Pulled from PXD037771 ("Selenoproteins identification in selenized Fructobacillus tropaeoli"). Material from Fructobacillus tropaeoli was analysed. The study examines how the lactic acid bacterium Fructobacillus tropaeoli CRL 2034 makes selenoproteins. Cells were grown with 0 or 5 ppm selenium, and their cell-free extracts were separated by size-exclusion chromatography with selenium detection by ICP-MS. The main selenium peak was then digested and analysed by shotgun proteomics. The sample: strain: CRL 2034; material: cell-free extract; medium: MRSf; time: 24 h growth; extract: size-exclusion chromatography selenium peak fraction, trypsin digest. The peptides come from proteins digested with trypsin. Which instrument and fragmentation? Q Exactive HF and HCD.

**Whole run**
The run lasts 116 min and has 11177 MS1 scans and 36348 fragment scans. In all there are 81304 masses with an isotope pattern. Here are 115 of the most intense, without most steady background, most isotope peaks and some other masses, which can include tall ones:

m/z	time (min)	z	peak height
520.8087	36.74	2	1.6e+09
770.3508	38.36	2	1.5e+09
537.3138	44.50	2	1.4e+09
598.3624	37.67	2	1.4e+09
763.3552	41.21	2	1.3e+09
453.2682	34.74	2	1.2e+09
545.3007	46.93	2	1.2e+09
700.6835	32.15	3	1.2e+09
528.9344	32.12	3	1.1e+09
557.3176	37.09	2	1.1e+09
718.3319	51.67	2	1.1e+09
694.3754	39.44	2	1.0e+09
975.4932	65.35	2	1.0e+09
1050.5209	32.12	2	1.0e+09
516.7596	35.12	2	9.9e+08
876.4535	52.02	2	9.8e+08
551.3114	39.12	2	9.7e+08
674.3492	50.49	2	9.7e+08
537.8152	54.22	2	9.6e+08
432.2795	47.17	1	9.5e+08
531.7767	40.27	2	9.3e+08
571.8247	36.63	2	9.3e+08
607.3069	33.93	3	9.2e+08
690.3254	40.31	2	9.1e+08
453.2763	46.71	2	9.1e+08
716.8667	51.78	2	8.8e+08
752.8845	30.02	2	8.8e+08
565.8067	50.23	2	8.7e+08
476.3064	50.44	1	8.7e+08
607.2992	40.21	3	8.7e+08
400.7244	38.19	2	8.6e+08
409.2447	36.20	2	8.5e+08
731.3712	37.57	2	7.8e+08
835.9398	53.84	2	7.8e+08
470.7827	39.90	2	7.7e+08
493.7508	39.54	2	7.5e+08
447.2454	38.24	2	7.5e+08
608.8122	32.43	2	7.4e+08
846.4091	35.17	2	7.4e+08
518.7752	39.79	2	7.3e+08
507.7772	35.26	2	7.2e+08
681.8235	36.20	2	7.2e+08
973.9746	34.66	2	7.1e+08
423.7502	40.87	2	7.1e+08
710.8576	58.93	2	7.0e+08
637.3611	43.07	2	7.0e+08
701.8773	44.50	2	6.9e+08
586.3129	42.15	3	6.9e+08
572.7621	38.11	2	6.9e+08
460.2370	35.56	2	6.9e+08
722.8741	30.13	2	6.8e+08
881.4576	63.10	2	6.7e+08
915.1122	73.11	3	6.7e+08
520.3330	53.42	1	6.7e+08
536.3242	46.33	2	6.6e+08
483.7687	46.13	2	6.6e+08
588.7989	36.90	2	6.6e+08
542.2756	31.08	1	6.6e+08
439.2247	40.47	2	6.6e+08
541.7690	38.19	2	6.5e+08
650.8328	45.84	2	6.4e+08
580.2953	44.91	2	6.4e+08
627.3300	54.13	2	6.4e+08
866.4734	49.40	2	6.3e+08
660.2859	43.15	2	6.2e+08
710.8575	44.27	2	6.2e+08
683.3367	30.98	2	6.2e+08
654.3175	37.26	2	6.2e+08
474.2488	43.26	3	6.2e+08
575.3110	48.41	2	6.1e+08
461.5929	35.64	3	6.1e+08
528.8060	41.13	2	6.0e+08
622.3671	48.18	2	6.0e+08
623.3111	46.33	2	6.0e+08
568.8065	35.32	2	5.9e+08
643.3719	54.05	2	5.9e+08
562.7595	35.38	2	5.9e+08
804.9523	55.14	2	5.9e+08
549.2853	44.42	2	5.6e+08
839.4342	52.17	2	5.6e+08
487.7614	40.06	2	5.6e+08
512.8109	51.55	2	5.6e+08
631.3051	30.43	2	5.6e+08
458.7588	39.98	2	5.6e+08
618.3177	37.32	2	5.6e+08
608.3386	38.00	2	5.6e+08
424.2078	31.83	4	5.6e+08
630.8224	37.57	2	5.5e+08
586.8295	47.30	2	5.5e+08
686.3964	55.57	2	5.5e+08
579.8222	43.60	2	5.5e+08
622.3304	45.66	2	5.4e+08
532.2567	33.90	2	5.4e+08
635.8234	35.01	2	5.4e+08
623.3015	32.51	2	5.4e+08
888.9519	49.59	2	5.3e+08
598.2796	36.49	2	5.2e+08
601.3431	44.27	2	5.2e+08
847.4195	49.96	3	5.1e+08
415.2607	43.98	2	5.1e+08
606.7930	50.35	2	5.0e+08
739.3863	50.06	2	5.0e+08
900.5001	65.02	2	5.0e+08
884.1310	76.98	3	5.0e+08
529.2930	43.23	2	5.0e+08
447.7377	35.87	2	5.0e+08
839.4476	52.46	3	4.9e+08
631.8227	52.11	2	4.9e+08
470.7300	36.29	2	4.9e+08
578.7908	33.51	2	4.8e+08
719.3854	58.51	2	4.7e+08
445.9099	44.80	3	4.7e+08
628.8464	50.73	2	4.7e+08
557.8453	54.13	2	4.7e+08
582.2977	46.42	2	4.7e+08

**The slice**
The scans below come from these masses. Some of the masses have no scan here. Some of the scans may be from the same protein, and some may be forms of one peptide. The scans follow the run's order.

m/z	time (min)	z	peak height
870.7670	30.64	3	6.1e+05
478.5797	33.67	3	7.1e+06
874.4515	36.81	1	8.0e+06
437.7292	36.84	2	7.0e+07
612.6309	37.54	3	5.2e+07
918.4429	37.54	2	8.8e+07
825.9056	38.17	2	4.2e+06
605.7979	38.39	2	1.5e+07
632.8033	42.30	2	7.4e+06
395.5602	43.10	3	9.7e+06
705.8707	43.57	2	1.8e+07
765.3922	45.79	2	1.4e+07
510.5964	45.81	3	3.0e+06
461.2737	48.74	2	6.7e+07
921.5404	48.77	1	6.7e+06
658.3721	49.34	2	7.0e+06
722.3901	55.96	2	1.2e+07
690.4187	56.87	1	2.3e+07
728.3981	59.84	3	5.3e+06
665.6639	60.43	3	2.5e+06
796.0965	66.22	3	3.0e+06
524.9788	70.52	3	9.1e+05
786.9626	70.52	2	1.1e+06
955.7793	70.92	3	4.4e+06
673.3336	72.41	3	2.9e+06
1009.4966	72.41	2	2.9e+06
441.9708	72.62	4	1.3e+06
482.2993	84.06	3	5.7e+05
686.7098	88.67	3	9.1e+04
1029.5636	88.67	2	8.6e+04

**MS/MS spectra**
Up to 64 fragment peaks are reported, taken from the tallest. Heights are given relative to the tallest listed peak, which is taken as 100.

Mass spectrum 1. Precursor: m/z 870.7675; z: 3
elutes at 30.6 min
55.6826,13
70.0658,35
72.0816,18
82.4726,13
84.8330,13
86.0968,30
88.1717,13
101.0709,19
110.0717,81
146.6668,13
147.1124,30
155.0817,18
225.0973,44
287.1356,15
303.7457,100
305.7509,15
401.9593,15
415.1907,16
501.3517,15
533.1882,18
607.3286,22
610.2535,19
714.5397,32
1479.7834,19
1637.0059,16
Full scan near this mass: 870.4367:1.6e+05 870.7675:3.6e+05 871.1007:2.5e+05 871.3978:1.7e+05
Marked peaks: -
Proposed peptide: no peptide assigned

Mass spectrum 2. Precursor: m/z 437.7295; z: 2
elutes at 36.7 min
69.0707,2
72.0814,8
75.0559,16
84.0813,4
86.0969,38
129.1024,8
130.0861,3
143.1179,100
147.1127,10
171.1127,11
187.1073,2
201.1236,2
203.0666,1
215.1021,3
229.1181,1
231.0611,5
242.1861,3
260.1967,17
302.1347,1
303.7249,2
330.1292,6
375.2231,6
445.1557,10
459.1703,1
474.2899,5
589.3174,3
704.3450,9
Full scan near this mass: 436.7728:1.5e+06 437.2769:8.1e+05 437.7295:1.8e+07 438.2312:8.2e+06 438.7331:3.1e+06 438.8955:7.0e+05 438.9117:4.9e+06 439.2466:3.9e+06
Marked peaks: 147.1127 (y1), 260.1967 (y2), 375.2231 (y3), 474.2899 (y4), 589.3174 (y5), 704.3450 (y6), 171.1127 (b2), 129.1024 (y1-H2O), 130.0861 (y1-NH3), 242.1861 (y2-H2O), 143.1179 (a2), 187.1073 (int DV-CO), 201.1236 (int ID-CO), 203.0666 (int DD-CO), 215.1021 (int DV), 229.1181 (int ID), 231.0611 (int DD), 330.1292 (int DDV), 445.1557 (int DDVD), 72.0814 (imm(V)), 84.0813 (imm(K-NH3)), 86.0969 (imm(L/I))
Proposed peptide: GIDDVDLK
Chance of being right: 99%
Protein: Peptide methionine sulfoxide reductase MsrB (msrB, A0A3F3H141)

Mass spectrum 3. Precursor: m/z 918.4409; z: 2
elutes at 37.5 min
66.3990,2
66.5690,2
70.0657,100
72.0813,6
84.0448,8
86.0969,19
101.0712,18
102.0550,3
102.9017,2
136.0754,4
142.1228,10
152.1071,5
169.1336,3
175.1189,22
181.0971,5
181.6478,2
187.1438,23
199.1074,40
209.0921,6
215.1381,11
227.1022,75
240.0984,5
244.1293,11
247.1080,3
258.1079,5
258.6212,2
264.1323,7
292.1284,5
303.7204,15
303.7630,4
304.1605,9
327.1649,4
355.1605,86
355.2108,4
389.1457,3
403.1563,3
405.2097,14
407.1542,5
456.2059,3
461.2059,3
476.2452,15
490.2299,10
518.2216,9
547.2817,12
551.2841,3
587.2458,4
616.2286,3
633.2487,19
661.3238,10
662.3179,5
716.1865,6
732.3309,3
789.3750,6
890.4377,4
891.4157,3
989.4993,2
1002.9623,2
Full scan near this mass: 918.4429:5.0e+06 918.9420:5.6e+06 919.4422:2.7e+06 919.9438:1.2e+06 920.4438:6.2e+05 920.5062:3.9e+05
Marked peaks: 175.1189 (y1), 304.1605 (y2), 405.2097 (y3), 476.2452 (y4), 547.2817 (y5), 661.3238 (y6), 789.3750 (y7), 890.4377 (y8), 989.4993 (y9), 215.1381 (b2), 551.2841 (b5-H2O), 187.1438 (a2), 244.1293 (int AAT), 355.1605 (int PEQ), 407.1542 (int QYD), 456.2059 (int TPEQ), 518.2216 (int PEQY), 633.2487 (int PEQYD), 70.0657 (imm(P)), 72.0813 (imm(V)), 84.0448 (imm(E-H2O)), 86.0969 (imm(L/I)), 101.0712 (imm(Q)), 102.0550 (imm(E)), 136.0754 (imm(Y))
Proposed peptide: LTPEQYDVTQNAATER
Chance of being right: 99%
Protein: Peptide methionine sulfoxide reductase MsrB (msrB, A0A3F3H141)

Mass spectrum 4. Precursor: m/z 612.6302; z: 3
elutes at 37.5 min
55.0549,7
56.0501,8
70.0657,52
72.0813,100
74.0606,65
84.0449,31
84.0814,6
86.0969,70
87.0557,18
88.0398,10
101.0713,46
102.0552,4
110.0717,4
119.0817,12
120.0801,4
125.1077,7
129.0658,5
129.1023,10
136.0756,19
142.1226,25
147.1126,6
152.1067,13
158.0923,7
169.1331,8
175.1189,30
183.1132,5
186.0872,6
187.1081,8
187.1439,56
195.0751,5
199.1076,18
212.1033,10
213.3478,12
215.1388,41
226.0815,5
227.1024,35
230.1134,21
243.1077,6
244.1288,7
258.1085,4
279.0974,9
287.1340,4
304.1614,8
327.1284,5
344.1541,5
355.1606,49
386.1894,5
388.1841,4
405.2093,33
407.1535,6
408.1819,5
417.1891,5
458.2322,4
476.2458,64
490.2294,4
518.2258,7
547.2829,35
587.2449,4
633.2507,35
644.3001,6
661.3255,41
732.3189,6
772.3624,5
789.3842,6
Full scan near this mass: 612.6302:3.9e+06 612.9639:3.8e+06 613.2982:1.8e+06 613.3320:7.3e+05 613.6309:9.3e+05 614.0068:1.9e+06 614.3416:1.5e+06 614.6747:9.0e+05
Same neutral mass as scan 3, in a different charge state and at about the same time. The peaks in common include that scan's b2, y1, y2, y3, y4, y5, y6 and y7.
Marked peaks: 175.1189 (y1), 304.1614 (y2), 405.2093 (y3), 476.2458 (y4), 547.2829 (y5), 661.3255 (y6), 789.3842 (y7), 215.1388 (b2), 158.0923 (y1-NH3), 287.1340 (y2-NH3), 388.1841 (y3-NH3), 458.2322 (y4-H2O), 230.1134 (y4-NH3²⁺), 644.3001 (y6-NH3), 772.3624 (y7-NH3), 386.1894 (y7-H2O²⁺), 187.1439 (a2), 186.0872 (int NA), 199.1076 (int TP), 227.1024 (int PE), 243.1077 (int QN), 244.1288 (int AAT), 258.1085 (int EQ), 279.0974 (int YD), 344.1541 (int TQN), 355.1606 (int PEQ), 407.1535 (int QYD), 518.2258 (int PEQY), 633.2507 (int PEQYD), 732.3189 (int PEQYDV), 70.0657 (imm(P)), 72.0813 (imm(V)), 74.0606 (imm(T)), 84.0449 (imm(E-H2O)), 86.0969 (imm(L/I)), 87.0557 (imm(N)), 88.0398 (imm(D)), 101.0713 (imm(Q)), 102.0552 (imm(E)), 136.0756 (imm(Y))
Proposed peptide: LTPEQYDVTQNAATER
Chance of being right: 99%
Protein: Peptide methionine sulfoxide reductase MsrB (msrB, A0A3F3H141)

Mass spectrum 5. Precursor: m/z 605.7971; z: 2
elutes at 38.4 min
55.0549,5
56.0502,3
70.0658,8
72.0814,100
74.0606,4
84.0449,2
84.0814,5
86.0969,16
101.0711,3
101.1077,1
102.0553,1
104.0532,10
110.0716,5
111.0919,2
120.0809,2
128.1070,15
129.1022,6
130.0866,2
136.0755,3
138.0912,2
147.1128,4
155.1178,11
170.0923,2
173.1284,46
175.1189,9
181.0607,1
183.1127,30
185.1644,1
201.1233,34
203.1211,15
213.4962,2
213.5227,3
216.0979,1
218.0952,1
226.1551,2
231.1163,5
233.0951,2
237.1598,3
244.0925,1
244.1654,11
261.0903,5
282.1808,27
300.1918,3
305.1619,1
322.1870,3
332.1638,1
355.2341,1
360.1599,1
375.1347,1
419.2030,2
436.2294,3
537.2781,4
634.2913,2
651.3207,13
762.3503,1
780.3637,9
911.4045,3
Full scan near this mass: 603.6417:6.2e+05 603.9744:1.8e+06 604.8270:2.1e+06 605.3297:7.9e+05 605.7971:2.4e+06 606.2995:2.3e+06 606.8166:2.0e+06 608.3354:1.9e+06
Marked peaks: 175.1189 (y1), 322.1870 (y2), 436.2294 (y3), 537.2781 (y4), 651.3207 (y5), 780.3637 (y6), 911.4045 (y7), 201.1233 (b2), 300.1918 (b3), 305.1619 (y2-NH3), 419.2030 (y3-NH3), 634.2913 (y5-NH3), 762.3503 (y6-H2O), 183.1127 (b2-H2O), 282.1808 (b3-H2O), 173.1284 (a2), 203.1211 (int VM-CO), 216.0979 (int NT), 231.1163 (int VM), 233.0951 (int ME-CO), 244.0925 (int EN), 261.0903 (int ME), 332.1638 (int TVM), 360.1599 (int VME), 375.1347 (int MEN), 72.0814 (imm(V)), 74.0606 (imm(T)), 84.0449 (imm(E-H2O)), 102.0553 (imm(E)), 104.0532 (imm(M)), 120.0809 (imm(F))
Proposed peptide: VTVMENTNFR
Chance of being right: 99%
Protein: Contains S4 and FtsJ domains (YqxC) (FTRO_0030450, A0A3F3GYK8)

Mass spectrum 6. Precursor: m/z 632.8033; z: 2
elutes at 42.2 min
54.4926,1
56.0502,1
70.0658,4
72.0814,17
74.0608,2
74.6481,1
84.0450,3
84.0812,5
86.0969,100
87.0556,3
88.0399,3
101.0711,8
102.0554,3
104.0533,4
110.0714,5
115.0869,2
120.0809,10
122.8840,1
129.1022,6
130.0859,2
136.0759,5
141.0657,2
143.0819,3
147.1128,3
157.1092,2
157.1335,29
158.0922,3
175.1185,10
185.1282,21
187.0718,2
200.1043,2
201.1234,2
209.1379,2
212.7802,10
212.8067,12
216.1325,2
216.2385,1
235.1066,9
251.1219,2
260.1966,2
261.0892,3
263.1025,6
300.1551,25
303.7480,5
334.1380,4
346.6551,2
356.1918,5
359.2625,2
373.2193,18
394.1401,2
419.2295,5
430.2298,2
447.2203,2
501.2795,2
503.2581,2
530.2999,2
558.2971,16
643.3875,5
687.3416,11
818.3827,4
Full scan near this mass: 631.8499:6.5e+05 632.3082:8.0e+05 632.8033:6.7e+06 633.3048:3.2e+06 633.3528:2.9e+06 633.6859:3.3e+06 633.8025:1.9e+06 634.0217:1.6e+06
Marked peaks: 175.1185 (y1), 373.2193 (y3), 501.2795 (y4), 558.2971 (y5), 687.3416 (y6), 818.3827 (y7), 185.1282 (b2), 300.1551 (b3), 447.2203 (b4), 157.1092 (y1-H2O), 158.0922 (y1-NH3), 356.1918 (y3-NH3), 157.1335 (a2), 419.2295 (a4), 187.0718 (int AD), 235.1066 (int DF-CO), 261.0892 (int ME), 263.1025 (int DF), 334.1380 (int ADF), 394.1401 (int DFM), 70.0658 (imm(P)), 74.0608 (imm(T)), 84.0450 (imm(E-H2O)), 86.0969 (imm(L/I)), 88.0399 (imm(D)), 101.0711 (imm(Q)), 102.0554 (imm(E)), 104.0533 (imm(M)), 120.0809 (imm(F))
Proposed peptide: LADFMEGQPTR
Chance of being right: 99%
Protein: Contains S4 and FtsJ domains (YqxC) (FTRO_0030450, A0A3F3GYK8)

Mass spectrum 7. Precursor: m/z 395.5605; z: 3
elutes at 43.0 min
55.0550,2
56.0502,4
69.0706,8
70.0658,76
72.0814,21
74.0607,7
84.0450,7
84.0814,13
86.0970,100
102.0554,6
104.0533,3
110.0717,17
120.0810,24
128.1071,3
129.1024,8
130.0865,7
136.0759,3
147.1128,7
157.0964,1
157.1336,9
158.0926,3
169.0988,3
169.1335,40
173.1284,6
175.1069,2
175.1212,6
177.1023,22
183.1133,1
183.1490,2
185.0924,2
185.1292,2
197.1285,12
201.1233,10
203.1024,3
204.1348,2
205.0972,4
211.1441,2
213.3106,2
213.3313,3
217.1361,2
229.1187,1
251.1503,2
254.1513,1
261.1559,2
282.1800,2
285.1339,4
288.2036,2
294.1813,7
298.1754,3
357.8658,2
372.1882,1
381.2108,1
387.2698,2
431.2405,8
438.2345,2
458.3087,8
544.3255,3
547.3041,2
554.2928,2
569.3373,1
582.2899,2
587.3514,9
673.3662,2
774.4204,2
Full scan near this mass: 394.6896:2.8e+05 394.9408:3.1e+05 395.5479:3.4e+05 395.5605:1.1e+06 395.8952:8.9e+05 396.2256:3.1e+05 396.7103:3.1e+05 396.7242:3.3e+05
Marked peaks: 147.1128 (y1), 74.0607 (y1²⁺), 294.1813 (y2), 431.2405 (y3), 544.3255 (y4), 673.3662 (y5), 774.4204 (y6), 438.2345 (y7²⁺), 357.8658 (y9³⁺), 211.1441 (b2), 129.1024 (y1-H2O), 130.0865 (y1-NH3), 183.1490 (a2), 169.1335 (int PV-CO), 173.1284 (int VT-CO), 175.1069 (int TT-CO), 183.1133 (int VT-H2O), 185.0924 (int TT-H2O), 197.1285 (int PV), 201.1233 (int VT), 203.1024 (int TT), 251.1503 (int LH), 285.1339 (int HF), 298.1754 (int PVT), 70.0658 (imm(P)), 72.0814 (imm(V)), 84.0450 (imm(E-H2O)), 84.0814 (imm(K-NH3)), 86.0970 (imm(L/I)), 102.0554 (imm(E)), 110.0717 (imm(H)), 120.0810 (imm(F))
Proposed peptide: IPVTTELHFK
Chance of being right: 99%
Protein: Contains S4 and FtsJ domains (YqxC) (FTRO_0030450, A0A3F3GYK8)

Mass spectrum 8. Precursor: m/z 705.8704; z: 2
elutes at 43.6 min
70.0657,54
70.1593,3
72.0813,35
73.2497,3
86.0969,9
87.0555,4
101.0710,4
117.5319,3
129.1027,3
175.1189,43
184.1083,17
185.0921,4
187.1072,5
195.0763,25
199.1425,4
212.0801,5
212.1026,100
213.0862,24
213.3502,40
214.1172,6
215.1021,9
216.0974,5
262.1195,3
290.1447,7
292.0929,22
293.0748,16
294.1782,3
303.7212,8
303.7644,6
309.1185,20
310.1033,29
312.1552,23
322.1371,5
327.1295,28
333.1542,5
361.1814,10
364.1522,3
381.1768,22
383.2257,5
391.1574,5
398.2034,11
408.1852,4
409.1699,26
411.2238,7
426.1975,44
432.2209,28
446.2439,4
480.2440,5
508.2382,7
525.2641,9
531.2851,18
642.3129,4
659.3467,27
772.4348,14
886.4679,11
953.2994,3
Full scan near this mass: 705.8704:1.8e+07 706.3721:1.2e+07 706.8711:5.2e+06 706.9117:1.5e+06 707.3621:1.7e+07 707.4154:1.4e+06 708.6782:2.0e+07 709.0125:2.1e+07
Marked peaks: 175.1189 (y1), 290.1447 (y2), 361.1814 (y3), 432.2209 (y4), 531.2851 (y5), 659.3467 (y6), 772.4348 (y7), 886.4679 (y8), 212.1026 (b2), 327.1295 (b3), 426.1975 (b4), 525.2641 (b5), 642.3129 (y6-NH3), 195.0763 (b2-NH3), 309.1185 (b3-H2O), 310.1033 (b3-NH3), 408.1852 (b4-H2O), 409.1699 (b4-NH3), 508.2382 (b5-NH3), 87.0555 (a1), 184.1083 (a2), 398.2034 (a4), 185.0921 (int PD-CO), 187.1072 (int DV-CO), 199.1425 (int VV), 213.0862 (int PD), 214.1172 (int VN), 215.1021 (int DV), 312.1552 (int PDV), 411.2238 (int PDVV), 70.0657 (imm(P)), 72.0813 (imm(V)), 86.0969 (imm(L/I)), 101.0710 (imm(Q))
Proposed peptide: NPDVVNLQVAADR
Chance of being right: 99%
Protein: 3-dehydroquinate dehydratase (AroD) (R53137_KAKDMLNK_00641, A0ABM9MSP3)

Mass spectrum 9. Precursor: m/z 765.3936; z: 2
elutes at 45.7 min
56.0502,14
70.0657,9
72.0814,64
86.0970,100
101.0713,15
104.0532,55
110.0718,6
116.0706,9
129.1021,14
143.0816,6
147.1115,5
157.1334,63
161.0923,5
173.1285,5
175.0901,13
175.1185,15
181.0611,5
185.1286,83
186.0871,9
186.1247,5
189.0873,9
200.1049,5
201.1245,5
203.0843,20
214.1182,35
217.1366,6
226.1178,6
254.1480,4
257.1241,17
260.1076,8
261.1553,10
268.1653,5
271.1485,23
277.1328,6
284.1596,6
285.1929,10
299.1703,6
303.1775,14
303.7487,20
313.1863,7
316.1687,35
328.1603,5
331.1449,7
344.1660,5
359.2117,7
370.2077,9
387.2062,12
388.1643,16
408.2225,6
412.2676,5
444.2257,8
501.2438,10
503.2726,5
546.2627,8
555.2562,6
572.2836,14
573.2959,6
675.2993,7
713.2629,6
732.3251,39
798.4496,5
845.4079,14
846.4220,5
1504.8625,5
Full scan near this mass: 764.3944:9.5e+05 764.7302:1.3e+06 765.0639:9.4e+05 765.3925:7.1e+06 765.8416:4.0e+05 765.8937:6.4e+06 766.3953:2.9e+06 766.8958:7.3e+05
Marked peaks: 175.1185 (y1), 303.1775 (y2), 546.2627 (y4), 675.2993 (y5), 732.3251 (y6), 845.4079 (y7), 185.1286 (b2), 316.1687 (b3), 387.2062 (b4), 444.2257 (b5), 572.2836 (b6), 798.4496 (b8), 555.2562 (b6-NH3), 157.1334 (a2), 359.2117 (a4), 175.0901 (int MA-CO), 186.0871 (int GQ), 203.0843 (int MA), 257.1241 (int AGQ), 260.1076 (int MAG), 299.1703 (int GQI), 370.2077 (int AGQI), 388.1643 (int MAGQ), 86.0970 (imm(L/I)), 101.0713 (imm(Q)), 104.0532 (imm(M))
Proposed peptide: AIMAGQILGENEQR
Chance of being right: 99%
Protein: Contains S4 and FtsJ domains (YqxC) (FTRO_0030450, A0A3F3GYK8)

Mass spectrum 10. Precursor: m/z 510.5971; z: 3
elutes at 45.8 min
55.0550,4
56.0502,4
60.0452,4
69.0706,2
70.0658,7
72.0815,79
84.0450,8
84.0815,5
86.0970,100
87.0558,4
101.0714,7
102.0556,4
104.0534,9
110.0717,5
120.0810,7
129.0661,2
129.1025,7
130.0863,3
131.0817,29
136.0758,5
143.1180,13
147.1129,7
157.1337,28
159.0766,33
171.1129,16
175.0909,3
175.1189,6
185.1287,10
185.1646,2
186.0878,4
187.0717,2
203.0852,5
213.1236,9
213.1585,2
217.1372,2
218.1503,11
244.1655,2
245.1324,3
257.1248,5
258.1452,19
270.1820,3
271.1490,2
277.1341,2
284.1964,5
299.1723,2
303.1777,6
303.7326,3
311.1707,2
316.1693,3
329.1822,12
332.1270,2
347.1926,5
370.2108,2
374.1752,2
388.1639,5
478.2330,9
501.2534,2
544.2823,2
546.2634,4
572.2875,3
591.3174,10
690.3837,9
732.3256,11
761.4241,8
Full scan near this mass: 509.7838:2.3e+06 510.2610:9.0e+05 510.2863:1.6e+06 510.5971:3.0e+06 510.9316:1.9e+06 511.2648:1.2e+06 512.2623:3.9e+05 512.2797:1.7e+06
Same neutral mass as scan 9, at another charge and at about the same time. Recurring here: that scan's b2, b3, b6, y1, y2, y4 and y6.
Marked peaks: 175.1189 (y1), 303.1777 (y2), 546.2634 (y4), 732.3256 (y6), 185.1287 (b2), 316.1693 (b3), 572.2875 (b6), 157.1337 (a2), 257.1248 (int AGQ), 284.1964 (int ILG), 299.1723 (int GQI), 370.2108 (int AGQI), 388.1639 (int MAGQ), 84.0450 (imm(E-H2O)), 86.0970 (imm(L/I)), 87.0558 (imm(N)), 101.0714 (imm(Q)), 102.0556 (imm(E)), 104.0534 (imm(M))
Proposed peptide: AIMAGQILGENEQR
Chance of being right: 99%
Protein: Contains S4 and FtsJ domains (YqxC) (FTRO_0030450, A0A3F3GYK8)
Further peaks fit a co-eluting peptide: SAVAVLMEAK [z=2] - 147.1129 (y1), 159.0766 (b2), 218.1503 (y2), 258.1452 (b3), 329.1822 (b4), 347.1926 (y3), 478.2330 (y4), 591.3174 (y5), 690.3837 (y6), 761.4241 (y7)

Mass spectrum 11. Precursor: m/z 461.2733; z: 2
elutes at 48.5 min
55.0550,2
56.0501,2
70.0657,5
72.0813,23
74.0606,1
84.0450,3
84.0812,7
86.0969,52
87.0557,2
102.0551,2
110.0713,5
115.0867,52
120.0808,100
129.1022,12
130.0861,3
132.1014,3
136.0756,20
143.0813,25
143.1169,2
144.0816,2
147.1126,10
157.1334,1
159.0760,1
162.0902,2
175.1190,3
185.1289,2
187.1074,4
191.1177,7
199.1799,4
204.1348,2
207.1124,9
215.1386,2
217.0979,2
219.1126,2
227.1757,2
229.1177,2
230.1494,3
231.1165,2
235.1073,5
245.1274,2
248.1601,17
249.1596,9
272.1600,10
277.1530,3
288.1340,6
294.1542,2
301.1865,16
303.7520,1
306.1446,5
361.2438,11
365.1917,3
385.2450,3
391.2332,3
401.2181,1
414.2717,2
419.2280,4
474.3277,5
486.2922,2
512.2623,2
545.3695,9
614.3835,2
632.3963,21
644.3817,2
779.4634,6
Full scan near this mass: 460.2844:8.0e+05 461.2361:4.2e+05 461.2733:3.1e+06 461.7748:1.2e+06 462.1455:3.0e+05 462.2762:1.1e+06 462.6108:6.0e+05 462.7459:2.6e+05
Marked peaks: 147.1126 (y1), 248.1601 (y2), 361.2438 (y3), 474.3277 (y4), 545.3695 (y5), 632.3963 (y6), 779.4634 (y7), 143.0813 (b2), 129.1022 (y1-H2O), 130.0861 (y1-NH3), 230.1494 (y2-H2O), 614.3835 (y6-H2O), 115.0867 (a2), 157.1334 (int AL-CO), 159.0760 (int SA), 185.1289 (int AL), 191.1177 (int AF-CO), 199.1799 (int LL-CO), 207.1124 (int FS-CO), 215.1386 (int LT), 217.0979 (int FS-H2O), 219.1126 (int AF), 227.1757 (int LL), 235.1073 (int FS), 272.1600 (int SAL), 288.1340 (int AFS-H2O), 306.1446 (int AFS), 385.2450 (int SALL), 419.2280 (int FSAL), 74.0606 (imm(T)), 84.0812 (imm(K-NH3)), 86.0969 (imm(L/I)), 120.0808 (imm(F))
Proposed peptide: AAFSALLTK
Chance of being right: 99%
Protein: 3-dehydroquinate dehydratase (AroD) (R53137_KAKDMLNK_00641, A0ABM9MSP3)

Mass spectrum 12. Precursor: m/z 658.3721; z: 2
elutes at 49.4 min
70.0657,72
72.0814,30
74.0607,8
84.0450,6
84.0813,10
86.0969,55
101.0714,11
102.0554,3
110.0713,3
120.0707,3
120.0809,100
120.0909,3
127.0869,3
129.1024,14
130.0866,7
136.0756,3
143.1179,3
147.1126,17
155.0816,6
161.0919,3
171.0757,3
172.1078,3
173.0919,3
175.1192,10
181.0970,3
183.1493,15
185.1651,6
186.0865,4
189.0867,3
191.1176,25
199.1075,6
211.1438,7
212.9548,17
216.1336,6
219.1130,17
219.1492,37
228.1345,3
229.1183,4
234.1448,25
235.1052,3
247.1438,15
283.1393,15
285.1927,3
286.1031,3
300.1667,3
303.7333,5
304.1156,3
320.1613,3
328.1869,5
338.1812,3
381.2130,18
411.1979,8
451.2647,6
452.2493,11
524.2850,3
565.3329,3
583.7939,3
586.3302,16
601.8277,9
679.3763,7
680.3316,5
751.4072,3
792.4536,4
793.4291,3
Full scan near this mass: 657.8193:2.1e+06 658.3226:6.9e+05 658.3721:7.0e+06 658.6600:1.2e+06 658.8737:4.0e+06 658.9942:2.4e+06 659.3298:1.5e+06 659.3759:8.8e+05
Marked peaks: -
Proposed peptide: unidentified

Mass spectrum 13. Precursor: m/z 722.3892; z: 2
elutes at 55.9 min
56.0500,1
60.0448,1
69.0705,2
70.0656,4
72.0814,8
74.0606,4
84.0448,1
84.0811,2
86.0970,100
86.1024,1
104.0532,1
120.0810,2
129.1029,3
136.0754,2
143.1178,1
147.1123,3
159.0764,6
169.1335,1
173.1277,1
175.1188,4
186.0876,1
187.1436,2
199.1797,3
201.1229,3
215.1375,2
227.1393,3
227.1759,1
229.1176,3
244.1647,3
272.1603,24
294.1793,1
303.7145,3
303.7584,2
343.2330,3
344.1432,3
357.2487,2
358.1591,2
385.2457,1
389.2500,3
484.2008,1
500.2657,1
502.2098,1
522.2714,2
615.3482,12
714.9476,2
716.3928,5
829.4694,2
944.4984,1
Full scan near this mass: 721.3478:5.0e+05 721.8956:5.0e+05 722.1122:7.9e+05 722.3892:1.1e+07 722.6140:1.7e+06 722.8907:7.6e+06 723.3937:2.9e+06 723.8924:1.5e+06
Marked peaks: 175.1188 (y1), 389.2500 (y3), 615.3482 (y5), 716.3928 (y6), 829.4694 (y7), 944.4984 (y8), 159.0764 (b2), 272.1603 (b3), 385.2457 (b4), 500.2657 (b5), 74.0606 (a1), 244.1647 (a3), 357.2487 (a4), 187.1436 (int LT-CO), 199.1797 (int II-CO), 201.1229 (int ID-CO), 215.1375 (int LT), 227.1759 (int II), 229.1176 (int ID), 344.1432 (int IDD), 70.0656 (imm(P)), 84.0448 (imm(E-H2O)), 86.0970 (imm(L/I))
Proposed peptide: TGIIDDLTPETIR
Chance of being right: 99%
Protein: 3-dehydroquinate dehydratase (AroD) (R53137_KAKDMLNK_00641, A0ABM9MSP3)

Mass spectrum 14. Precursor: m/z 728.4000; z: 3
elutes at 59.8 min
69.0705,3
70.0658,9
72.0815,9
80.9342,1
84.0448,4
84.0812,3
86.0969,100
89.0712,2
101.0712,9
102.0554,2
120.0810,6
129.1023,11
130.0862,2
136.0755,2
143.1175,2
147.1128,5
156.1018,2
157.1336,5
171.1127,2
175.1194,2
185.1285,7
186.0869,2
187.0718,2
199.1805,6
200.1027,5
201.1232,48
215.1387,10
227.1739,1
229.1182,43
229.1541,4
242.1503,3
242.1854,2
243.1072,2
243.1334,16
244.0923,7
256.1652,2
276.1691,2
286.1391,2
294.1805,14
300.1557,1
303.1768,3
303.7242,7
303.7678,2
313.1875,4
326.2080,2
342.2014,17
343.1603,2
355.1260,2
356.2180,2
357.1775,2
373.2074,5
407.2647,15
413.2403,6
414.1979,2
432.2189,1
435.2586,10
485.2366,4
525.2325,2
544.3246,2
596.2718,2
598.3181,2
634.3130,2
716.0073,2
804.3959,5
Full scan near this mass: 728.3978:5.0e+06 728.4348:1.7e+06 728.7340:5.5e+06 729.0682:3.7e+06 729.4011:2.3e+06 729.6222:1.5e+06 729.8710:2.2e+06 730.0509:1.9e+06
Marked peaks: 175.1194 (y1), 303.1768 (y3), 432.2189 (y4), 804.3959 (y7), 229.1182 (b2), 342.2014 (b3), 413.2403 (b4), 598.3181 (b6), 201.1232 (a2), 143.1175 (int VA-CO), 157.1336 (int IA-CO), 171.1127 (int VA), 185.1285 (int IA), 186.0869 (int QG), 187.0718 (int GE), 199.1805 (int II-CO), 200.1027 (int AQ), 227.1739 (int II), 242.1503 (int VAA), 242.1854 (int IK), 243.1072 (int QGG), 244.0923 (int GGE), 256.1652 (int AAL), 286.1391 (int GEV), 300.1557 (int EVA), 313.1875 (int IAQ), 343.1603 (int GGEV), 357.1775 (int GEVA), 70.0658 (imm(P)), 72.0815 (imm(V)), 84.0448 (imm(E-H2O)), 84.0812 (imm(K-NH3)), 86.0969 (imm(L/I)), 101.0712 (imm(Q)), 102.0554 (imm(E)), 120.0810 (imm(F))
Proposed peptide: DIIAQGGEVAALIKPQFEAGR
Chance of being right: 90%
Protein: Contains S4 and FtsJ domains (YqxC) (FTRO_0030450, A0A3F3GYK8)

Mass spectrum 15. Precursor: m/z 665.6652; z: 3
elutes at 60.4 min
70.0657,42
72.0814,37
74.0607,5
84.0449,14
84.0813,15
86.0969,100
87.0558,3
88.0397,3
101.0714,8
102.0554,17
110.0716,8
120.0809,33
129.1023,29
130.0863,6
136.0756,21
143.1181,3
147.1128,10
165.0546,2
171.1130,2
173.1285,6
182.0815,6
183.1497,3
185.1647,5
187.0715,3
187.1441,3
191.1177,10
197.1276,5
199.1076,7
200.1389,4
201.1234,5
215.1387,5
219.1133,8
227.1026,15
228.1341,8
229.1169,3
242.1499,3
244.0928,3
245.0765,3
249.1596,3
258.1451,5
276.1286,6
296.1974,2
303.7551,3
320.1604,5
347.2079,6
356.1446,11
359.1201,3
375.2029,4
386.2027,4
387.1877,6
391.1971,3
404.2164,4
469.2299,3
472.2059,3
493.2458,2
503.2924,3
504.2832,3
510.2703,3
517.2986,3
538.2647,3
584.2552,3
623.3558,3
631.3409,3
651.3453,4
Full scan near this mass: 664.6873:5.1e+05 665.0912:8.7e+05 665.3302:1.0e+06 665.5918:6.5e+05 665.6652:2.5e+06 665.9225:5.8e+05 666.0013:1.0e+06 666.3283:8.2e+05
Marked peaks: 147.1128 (y1), 74.0607 (y1²⁺), 404.2164 (y3), 517.2986 (y4), 631.3409 (y5), 219.1133 (b2), 375.2029 (b4), 538.2647 (b5), 651.3453 (b6), 129.1023 (y1-H2O), 130.0863 (y1-NH3), 258.1451 (y2-H2O), 386.2027 (y3-H2O), 387.1877 (y3-NH3), 191.1177 (a2), 347.2079 (a4), 510.2703 (a5), 623.3558 (a6), 199.1076 (int PE-CO), 200.1389 (int NL-CO), 201.1234 (int LD-CO), 227.1026 (int PE), 228.1341 (int NL), 229.1169 (int LD), 242.1499 (int LQ), 244.0928 (int EN), 245.0765 (int DE), 320.1604 (int GVY), 356.1446 (int PEE), 359.1201 (int DEN), 391.1971 (int AGVY), 469.2299 (int LPEE), 472.2059 (int LDEN), 584.2552 (int PEELD), 70.0657 (imm(P)), 72.0814 (imm(V)), 84.0449 (imm(E-H2O)), 84.0813 (imm(K-NH3)), 86.0969 (imm(L/I)), 87.0558 (imm(N)), 88.0397 (imm(D)), 101.0714 (imm(Q)), 102.0554 (imm(E)), 120.0809 (imm(F)), 136.0756 (imm(Y))
Proposed peptide: FAGVYLPEELDENLQEK with an M+1 precursor
Chance of being right: 90%
Protein: 3-dehydroquinate dehydratase (AroD) (R53137_KAKDMLNK_00641, A0ABM9MSP3)

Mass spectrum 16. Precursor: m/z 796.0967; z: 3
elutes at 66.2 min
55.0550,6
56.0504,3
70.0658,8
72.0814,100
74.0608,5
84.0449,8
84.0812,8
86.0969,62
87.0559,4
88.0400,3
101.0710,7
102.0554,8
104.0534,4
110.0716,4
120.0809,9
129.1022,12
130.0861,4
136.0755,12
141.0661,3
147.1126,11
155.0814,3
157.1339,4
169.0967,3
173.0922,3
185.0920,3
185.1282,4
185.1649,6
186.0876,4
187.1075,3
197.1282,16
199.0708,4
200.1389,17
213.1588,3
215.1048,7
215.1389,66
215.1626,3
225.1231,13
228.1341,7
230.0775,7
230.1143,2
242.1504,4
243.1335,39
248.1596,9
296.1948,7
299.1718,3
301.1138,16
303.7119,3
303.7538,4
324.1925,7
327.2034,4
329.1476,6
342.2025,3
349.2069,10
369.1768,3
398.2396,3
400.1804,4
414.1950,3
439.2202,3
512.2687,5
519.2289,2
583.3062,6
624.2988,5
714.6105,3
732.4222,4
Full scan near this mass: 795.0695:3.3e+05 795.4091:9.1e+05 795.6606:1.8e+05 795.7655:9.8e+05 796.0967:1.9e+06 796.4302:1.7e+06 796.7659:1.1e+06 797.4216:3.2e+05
Marked peaks: 147.1126 (y1), 74.0608 (y1²⁺), 248.1596 (y2), 349.2069 (y3), 512.2687 (y4), 583.3062 (y5), 243.1335 (b2), 342.2025 (b3), 129.1022 (y1-H2O), 130.0861 (y1-NH3), 225.1231 (b2-H2O), 324.1925 (b3-H2O), 439.2202 (b4-H2O), 624.2988 (b6-H2O), 102.0554 (a1), 215.1389 (a2), 155.0814 (int TA-H2O), 157.1339 (int AL-CO), 173.0922 (int TA), 185.1282 (int AL), 185.1649 (int LV-CO), 186.0876 (int NA), 213.1588 (int LV), 230.0775 (int DN), 230.1143 (int QT), 242.1504 (int LQ), 299.1718 (int NAL), 301.1138 (int DNA), 329.1476 (int VDN), 400.1804 (int VDNA), 414.1950 (int DNAL), 72.0814 (imm(V)), 84.0449 (imm(E-H2O)), 84.0812 (imm(K-NH3)), 86.0969 (imm(L/I)), 87.0559 (imm(N)), 88.0400 (imm(D)), 101.0710 (imm(Q)), 110.0716 (imm(H)), 136.0755 (imm(Y))
Proposed peptide: ELVDNALQTAGDHLVLLAYTTK with an M+1 precursor
Chance of being right: 85%
Protein: 3-dehydroquinate dehydratase (AroD) (R53137_KAKDMLNK_00641, A0ABM9MSP3)

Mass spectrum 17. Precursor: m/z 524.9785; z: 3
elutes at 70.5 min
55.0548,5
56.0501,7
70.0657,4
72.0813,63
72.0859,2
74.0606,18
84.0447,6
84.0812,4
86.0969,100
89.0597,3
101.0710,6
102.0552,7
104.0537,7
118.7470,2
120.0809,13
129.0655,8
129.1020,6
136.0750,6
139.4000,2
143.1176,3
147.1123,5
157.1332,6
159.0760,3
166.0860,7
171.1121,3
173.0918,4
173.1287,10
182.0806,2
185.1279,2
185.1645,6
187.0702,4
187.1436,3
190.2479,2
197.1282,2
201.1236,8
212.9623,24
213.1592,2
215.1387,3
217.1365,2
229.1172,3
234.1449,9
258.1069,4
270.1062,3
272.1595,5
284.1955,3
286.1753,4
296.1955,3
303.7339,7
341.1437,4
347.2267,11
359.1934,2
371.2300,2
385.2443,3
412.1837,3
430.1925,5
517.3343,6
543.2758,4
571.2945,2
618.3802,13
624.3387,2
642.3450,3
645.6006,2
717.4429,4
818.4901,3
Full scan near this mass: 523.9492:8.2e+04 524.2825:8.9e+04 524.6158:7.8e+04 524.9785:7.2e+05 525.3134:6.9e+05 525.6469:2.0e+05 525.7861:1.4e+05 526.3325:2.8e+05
Marked peaks: 147.1123 (y1), 74.0606 (y1²⁺), 234.1449 (y2), 347.2267 (y3), 517.3343 (y5), 618.3802 (y6), 717.4429 (y7), 818.4901 (y8), 129.0655 (b2), 258.1069 (b3), 430.1925 (b5), 543.2758 (b6), 642.3450 (b7), 129.1020 (y1-H2O), 341.1437 (b4-H2O), 412.1837 (b5-H2O), 624.3387 (b7-H2O), 101.0710 (a2), 143.1176 (int GI-CO), 157.1332 (int AL-CO), 159.0760 (int TG), 171.1121 (int GI), 173.0918 (int TA), 173.1287 (int TV-CO), 185.1279 (int AL), 185.1645 (int LV-CO), 187.0702 (int GE), 187.1436 (int LT-CO), 197.1282 (int LT-H2O), 201.1236 (int TV), 213.1592 (int LV), 215.1387 (int LT), 272.1595 (int TGI), 284.1955 (int ALV), 286.1753 (int TAL), 359.1934 (int TVTG), 371.2300 (int VTGI), 385.2443 (int TALV), 72.0813 (imm(V)), 84.0447 (imm(E-H2O)), 84.0812 (imm(K-NH3)), 86.0969 (imm(L/I)), 102.0552 (imm(E))
Proposed peptide: AGETALVLTVTGILSK
Chance of being right: 99%
Protein: 3-dehydroquinate dehydratase (AroD) (R53137_KAKDMLNK_00641, A0ABM9MSP3)

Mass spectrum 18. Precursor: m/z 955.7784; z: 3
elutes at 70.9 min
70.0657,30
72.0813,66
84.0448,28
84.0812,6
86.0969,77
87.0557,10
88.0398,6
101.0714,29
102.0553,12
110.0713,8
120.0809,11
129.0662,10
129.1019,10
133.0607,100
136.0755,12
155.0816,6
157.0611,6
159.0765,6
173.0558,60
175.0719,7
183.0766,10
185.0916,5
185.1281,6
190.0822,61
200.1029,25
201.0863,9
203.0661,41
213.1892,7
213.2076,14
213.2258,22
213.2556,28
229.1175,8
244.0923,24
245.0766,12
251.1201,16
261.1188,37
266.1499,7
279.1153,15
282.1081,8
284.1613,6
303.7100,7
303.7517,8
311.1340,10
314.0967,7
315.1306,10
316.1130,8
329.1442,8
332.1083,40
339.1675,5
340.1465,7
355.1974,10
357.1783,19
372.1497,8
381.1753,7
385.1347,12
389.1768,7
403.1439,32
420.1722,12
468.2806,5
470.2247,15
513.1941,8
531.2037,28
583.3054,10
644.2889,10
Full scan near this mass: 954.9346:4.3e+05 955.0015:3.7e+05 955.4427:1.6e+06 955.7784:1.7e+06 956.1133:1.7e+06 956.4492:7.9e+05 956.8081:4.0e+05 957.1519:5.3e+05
Marked peaks: 133.0607 (y1), 190.0822 (y2), 261.1188 (y3), 389.1768 (y4), 203.0661 (b2), 332.1083 (b3), 403.1439 (b4), 531.2037 (b5), 644.2889 (b6), 173.0558 (y2-NH3), 244.0923 (y3-NH3), 372.1497 (y4-NH3), 314.0967 (b3-H2O), 385.1347 (b4-H2O), 513.1941 (b5-H2O), 175.0719 (a2), 129.0662 (int AG), 183.0766 (int EA-H2O), 185.0916 (int PS), 185.1281 (int AI), 200.1029 (int AQ), 201.0863 (int EA), 229.1175 (int ID), 245.0766 (int DE), 266.1499 (int PSV-H2O), 284.1613 (int PSV), 311.1340 (int EAQ-H2O), 315.1306 (int DQA), 316.1130 (int DEA), 329.1442 (int EAQ), 355.1974 (int PSVA), 357.1783 (int QID), 468.2806 (int PSVAI), 583.3054 (int PSVAID), 70.0657 (imm(P)), 72.0813 (imm(V)), 84.0448 (imm(E-H2O)), 86.0969 (imm(L/I)), 87.0557 (imm(N)), 88.0398 (imm(D)), 101.0714 (imm(Q)), 102.0553 (imm(E)), 110.0713 (imm(H))
Proposed peptide: SDEAQIDPSVAIDEVVDAAHGQLDQAGN with an M+1 precursor
Chance of being right: 90%
Protein: Contains S4 and FtsJ domains (YqxC) (FTRO_0030450, A0A3F3GYK8)

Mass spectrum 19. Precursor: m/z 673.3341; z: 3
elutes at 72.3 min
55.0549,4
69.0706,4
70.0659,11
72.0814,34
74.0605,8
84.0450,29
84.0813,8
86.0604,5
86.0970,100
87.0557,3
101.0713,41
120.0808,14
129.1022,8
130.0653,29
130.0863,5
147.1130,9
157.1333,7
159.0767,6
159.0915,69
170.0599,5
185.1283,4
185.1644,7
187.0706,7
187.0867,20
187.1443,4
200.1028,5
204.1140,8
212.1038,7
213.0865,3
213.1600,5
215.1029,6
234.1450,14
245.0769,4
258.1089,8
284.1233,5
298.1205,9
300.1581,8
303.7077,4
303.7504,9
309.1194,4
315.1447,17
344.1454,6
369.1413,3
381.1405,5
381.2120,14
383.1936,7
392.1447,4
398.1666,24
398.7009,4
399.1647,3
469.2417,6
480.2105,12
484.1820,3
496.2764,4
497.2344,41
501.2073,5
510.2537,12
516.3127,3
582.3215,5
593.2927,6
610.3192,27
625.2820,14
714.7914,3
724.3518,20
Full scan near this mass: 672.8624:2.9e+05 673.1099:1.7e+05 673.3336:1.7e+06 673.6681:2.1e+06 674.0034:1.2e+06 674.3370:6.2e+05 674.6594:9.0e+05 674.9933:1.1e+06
Marked peaks: 147.1130 (y1), 74.0605 (y1²⁺), 234.1450 (y2), 381.2120 (y3), 510.2537 (y4), 625.2820 (y5), 724.3518 (y6), 212.1038 (b2), 398.1666 (b4), 497.2344 (b5), 610.3192 (b6), 129.1022 (y1-H2O), 130.0863 (y1-NH3), 309.1194 (b3-H2O), 381.1405 (b4-NH3), 480.2105 (b5-NH3), 593.2927 (b6-NH3), 87.0557 (a1), 469.2417 (a5), 582.3215 (a6), 157.1333 (int AI-CO), 159.0767 (int DA-CO), 185.1283 (int AI), 185.1644 (int VI-CO), 187.0706 (int DA), 200.1028 (int QA), 213.0865 (int PD), 213.1600 (int VI), 215.1029 (int VD), 245.0769 (int DE), 258.1089 (int ADA), 284.1233 (int PDA), 315.1447 (int WQ), 344.1454 (int VDE), 383.1936 (int PDAV), 392.1447 (int DEF), 496.2764 (int PDAVI), 501.2073 (int WQAD), 70.0659 (imm(P)), 72.0814 (imm(V)), 84.0450 (imm(E-H2O)), 84.0813 (imm(K-NH3)), 86.0970 (imm(L/I)), 101.0713 (imm(Q)), 120.0808 (imm(F)), 159.0915 (imm(W))
Proposed peptide: NPDAVIWQADAIVDEFSK
Chance of being right: 99%
Protein: 3-dehydroquinate dehydratase (AroD) (R53137_KAKDMLNK_00641, A0ABM9MSP3)

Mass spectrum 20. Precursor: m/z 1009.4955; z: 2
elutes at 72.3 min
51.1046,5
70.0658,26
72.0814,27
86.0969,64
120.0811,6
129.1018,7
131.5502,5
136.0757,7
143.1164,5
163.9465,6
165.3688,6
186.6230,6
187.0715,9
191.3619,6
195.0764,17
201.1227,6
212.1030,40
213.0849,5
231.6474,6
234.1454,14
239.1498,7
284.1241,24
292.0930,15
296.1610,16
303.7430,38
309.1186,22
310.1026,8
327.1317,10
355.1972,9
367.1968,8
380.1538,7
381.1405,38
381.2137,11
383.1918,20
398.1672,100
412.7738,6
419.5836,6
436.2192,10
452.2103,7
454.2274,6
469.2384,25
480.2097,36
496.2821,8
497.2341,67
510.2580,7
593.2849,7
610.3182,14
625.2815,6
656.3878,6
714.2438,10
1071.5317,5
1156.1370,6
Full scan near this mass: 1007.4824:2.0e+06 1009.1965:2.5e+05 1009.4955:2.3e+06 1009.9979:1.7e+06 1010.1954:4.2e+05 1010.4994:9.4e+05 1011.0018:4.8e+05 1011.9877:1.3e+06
The same neutral mass as scan 19, at another charge and at about the same time. Recurring here: scan 19's b2, b4, b5, b6, y2, y3, y4 and y5.
Marked peaks: 234.1454 (y2), 381.2137 (y3), 510.2580 (y4), 625.2815 (y5), 212.1030 (b2), 327.1317 (b3), 398.1672 (b4), 497.2341 (b5), 610.3182 (b6), 129.1018 (y1-H2O), 195.0764 (b2-NH3), 309.1186 (b3-H2O), 310.1026 (b3-NH3), 380.1538 (b4-H2O), 381.1405 (b4-NH3), 480.2097 (b5-NH3), 593.2849 (b6-NH3), 469.2384 (a5), 187.0715 (int DA), 213.0849 (int PD), 284.1241 (int PDA), 383.1918 (int PDAV), 70.0658 (imm(P)), 72.0814 (imm(V)), 86.0969 (imm(L/I)), 120.0811 (imm(F))
Proposed peptide: NPDAVIWQADAIVDEFSK
Chance of being right: 99%
Protein: 3-dehydroquinate dehydratase (AroD) (R53137_KAKDMLNK_00641, A0ABM9MSP3)

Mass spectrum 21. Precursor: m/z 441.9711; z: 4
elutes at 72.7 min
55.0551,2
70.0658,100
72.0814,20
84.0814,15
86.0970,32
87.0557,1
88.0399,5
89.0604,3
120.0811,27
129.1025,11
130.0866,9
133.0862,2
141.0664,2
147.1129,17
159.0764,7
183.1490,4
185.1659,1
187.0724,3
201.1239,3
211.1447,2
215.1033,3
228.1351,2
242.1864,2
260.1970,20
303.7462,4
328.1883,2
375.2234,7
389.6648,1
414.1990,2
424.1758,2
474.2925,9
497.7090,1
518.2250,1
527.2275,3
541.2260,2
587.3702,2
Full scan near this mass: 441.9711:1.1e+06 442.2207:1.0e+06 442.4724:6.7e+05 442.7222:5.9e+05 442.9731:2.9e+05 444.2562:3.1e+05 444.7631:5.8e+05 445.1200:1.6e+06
Marked peaks: -
Proposed peptide: unassigned

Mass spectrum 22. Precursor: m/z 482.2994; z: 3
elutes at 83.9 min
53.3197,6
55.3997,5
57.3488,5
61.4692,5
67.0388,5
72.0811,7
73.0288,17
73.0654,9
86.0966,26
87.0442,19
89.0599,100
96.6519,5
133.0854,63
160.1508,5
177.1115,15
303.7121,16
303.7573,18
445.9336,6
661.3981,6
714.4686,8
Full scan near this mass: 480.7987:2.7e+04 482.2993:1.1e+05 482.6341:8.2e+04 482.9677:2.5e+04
Marked peaks: -
Proposed peptide: no peptide assigned

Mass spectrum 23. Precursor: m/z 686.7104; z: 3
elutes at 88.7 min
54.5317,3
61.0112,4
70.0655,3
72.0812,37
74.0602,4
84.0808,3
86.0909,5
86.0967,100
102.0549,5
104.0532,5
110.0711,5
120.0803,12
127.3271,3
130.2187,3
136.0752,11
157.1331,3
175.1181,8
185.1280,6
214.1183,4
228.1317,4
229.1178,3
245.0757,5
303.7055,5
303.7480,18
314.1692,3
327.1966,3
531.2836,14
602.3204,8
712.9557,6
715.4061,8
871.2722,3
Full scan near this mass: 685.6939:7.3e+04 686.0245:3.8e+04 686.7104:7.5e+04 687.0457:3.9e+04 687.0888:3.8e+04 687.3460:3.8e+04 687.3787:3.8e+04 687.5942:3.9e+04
Marked peaks: 175.1181 (y1), 531.2836 (y5), 602.3204 (y6), 715.4061 (y7), 185.1280 (b2), 314.1692 (b3), 157.1331 (a2), 229.1178 (int ID), 86.0967 (imm(L/I)), 102.0549 (imm(E)), 120.0803 (imm(F))
Proposed peptide: LAEIDLADFELILAGLADR
Chance of being right: 90%
Protein: 3-dehydroquinate dehydratase (AroD) (R53137_KAKDMLNK_00641, A0ABM9MSP3)

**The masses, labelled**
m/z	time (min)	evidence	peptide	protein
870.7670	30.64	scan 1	unknown	-
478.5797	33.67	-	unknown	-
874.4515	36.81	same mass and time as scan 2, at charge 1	GIDDVDLK	msrB
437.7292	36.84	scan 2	GIDDVDLK	msrB
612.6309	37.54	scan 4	LTPEQYDVTQNAATER	msrB
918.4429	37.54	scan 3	LTPEQYDVTQNAATER	msrB
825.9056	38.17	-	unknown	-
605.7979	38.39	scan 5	VTVMENTNFR	Contains S4 and FtsJ domains (YqxC) (A0A3F3GYK8)
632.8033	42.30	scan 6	LADFMEGQPTR	Contains S4 and FtsJ domains (YqxC) (A0A3F3GYK8)
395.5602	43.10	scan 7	IPVTTELHFK	Contains S4 and FtsJ domains (YqxC) (A0A3F3GYK8)
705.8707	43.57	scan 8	NPDVVNLQVAADR	3-dehydroquinate dehydratase (AroD) (A0ABM9MSP3)
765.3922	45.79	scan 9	AIMAGQILGENEQR	Contains S4 and FtsJ domains (YqxC) (A0A3F3GYK8)
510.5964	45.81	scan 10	AIMAGQILGENEQR	Contains S4 and FtsJ domains (YqxC) (A0A3F3GYK8)
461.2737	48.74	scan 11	AAFSALLTK	3-dehydroquinate dehydratase (AroD) (A0ABM9MSP3)
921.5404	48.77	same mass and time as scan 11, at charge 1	AAFSALLTK	3-dehydroquinate dehydratase (AroD) (A0ABM9MSP3)
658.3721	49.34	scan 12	unknown	-
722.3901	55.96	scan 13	TGIIDDLTPETIR	3-dehydroquinate dehydratase (AroD) (A0ABM9MSP3)
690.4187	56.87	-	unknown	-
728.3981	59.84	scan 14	DIIAQGGEVAALIKPQFEAGR	Contains S4 and FtsJ domains (YqxC) (A0A3F3GYK8)
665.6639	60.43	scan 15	FAGVYLPEELDENLQEK with an M+1 precursor	3-dehydroquinate dehydratase (AroD) (A0ABM9MSP3)
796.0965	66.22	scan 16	ELVDNALQTAGDHLVLLAYTTK with an M+1 precursor	3-dehydroquinate dehydratase (AroD) (A0ABM9MSP3)
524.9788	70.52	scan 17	AGETALVLTVTGILSK	3-dehydroquinate dehydratase (AroD) (A0ABM9MSP3)
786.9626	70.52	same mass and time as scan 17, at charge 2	AGETALVLTVTGILSK	3-dehydroquinate dehydratase (AroD) (A0ABM9MSP3)
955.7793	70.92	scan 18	SDEAQIDPSVAIDEVVDAAHGQLDQAGN with an M+1 precursor	Contains S4 and FtsJ domains (YqxC) (A0A3F3GYK8)
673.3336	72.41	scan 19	NPDAVIWQADAIVDEFSK	3-dehydroquinate dehydratase (AroD) (A0ABM9MSP3)
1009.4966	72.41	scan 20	NPDAVIWQADAIVDEFSK	3-dehydroquinate dehydratase (AroD) (A0ABM9MSP3)
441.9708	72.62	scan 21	unknown	-
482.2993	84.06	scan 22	unknown	-
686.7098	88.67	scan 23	LAEIDLADFELILAGLADR	3-dehydroquinate dehydratase (AroD) (A0ABM9MSP3)
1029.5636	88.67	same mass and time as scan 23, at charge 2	LAEIDLADFELILAGLADR	3-dehydroquinate dehydratase (AroD) (A0ABM9MSP3)

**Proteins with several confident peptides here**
- Scans 2, 3 and 4: 2 peptides of Peptide methionine sulfoxide reductase MsrB (msrB, A0A3F3H141). These scans cover residues 13-28 and 71-78 of its 145 residues.
- Scans 5, 6, 7, 9, 10, 14 and 18: 6 peptides of Contains S4 and FtsJ domains (YqxC) (FTRO_0030450, A0A3F3GYK8). These scans cover residues 27-40, 48-57, 129-138, 142-152, 171-191 and 248-275 of its 275 residues.
- Scans 8, 11, 13, 15, 16, 17, 19, 20 and 23: 8 peptides of 3-dehydroquinate dehydratase (AroD) (R53137_KAKDMLNK_00641, A0ABM9MSP3). These scans cover residues 41-58, 111-132, 160-176 and 191-260 of its 297 residues.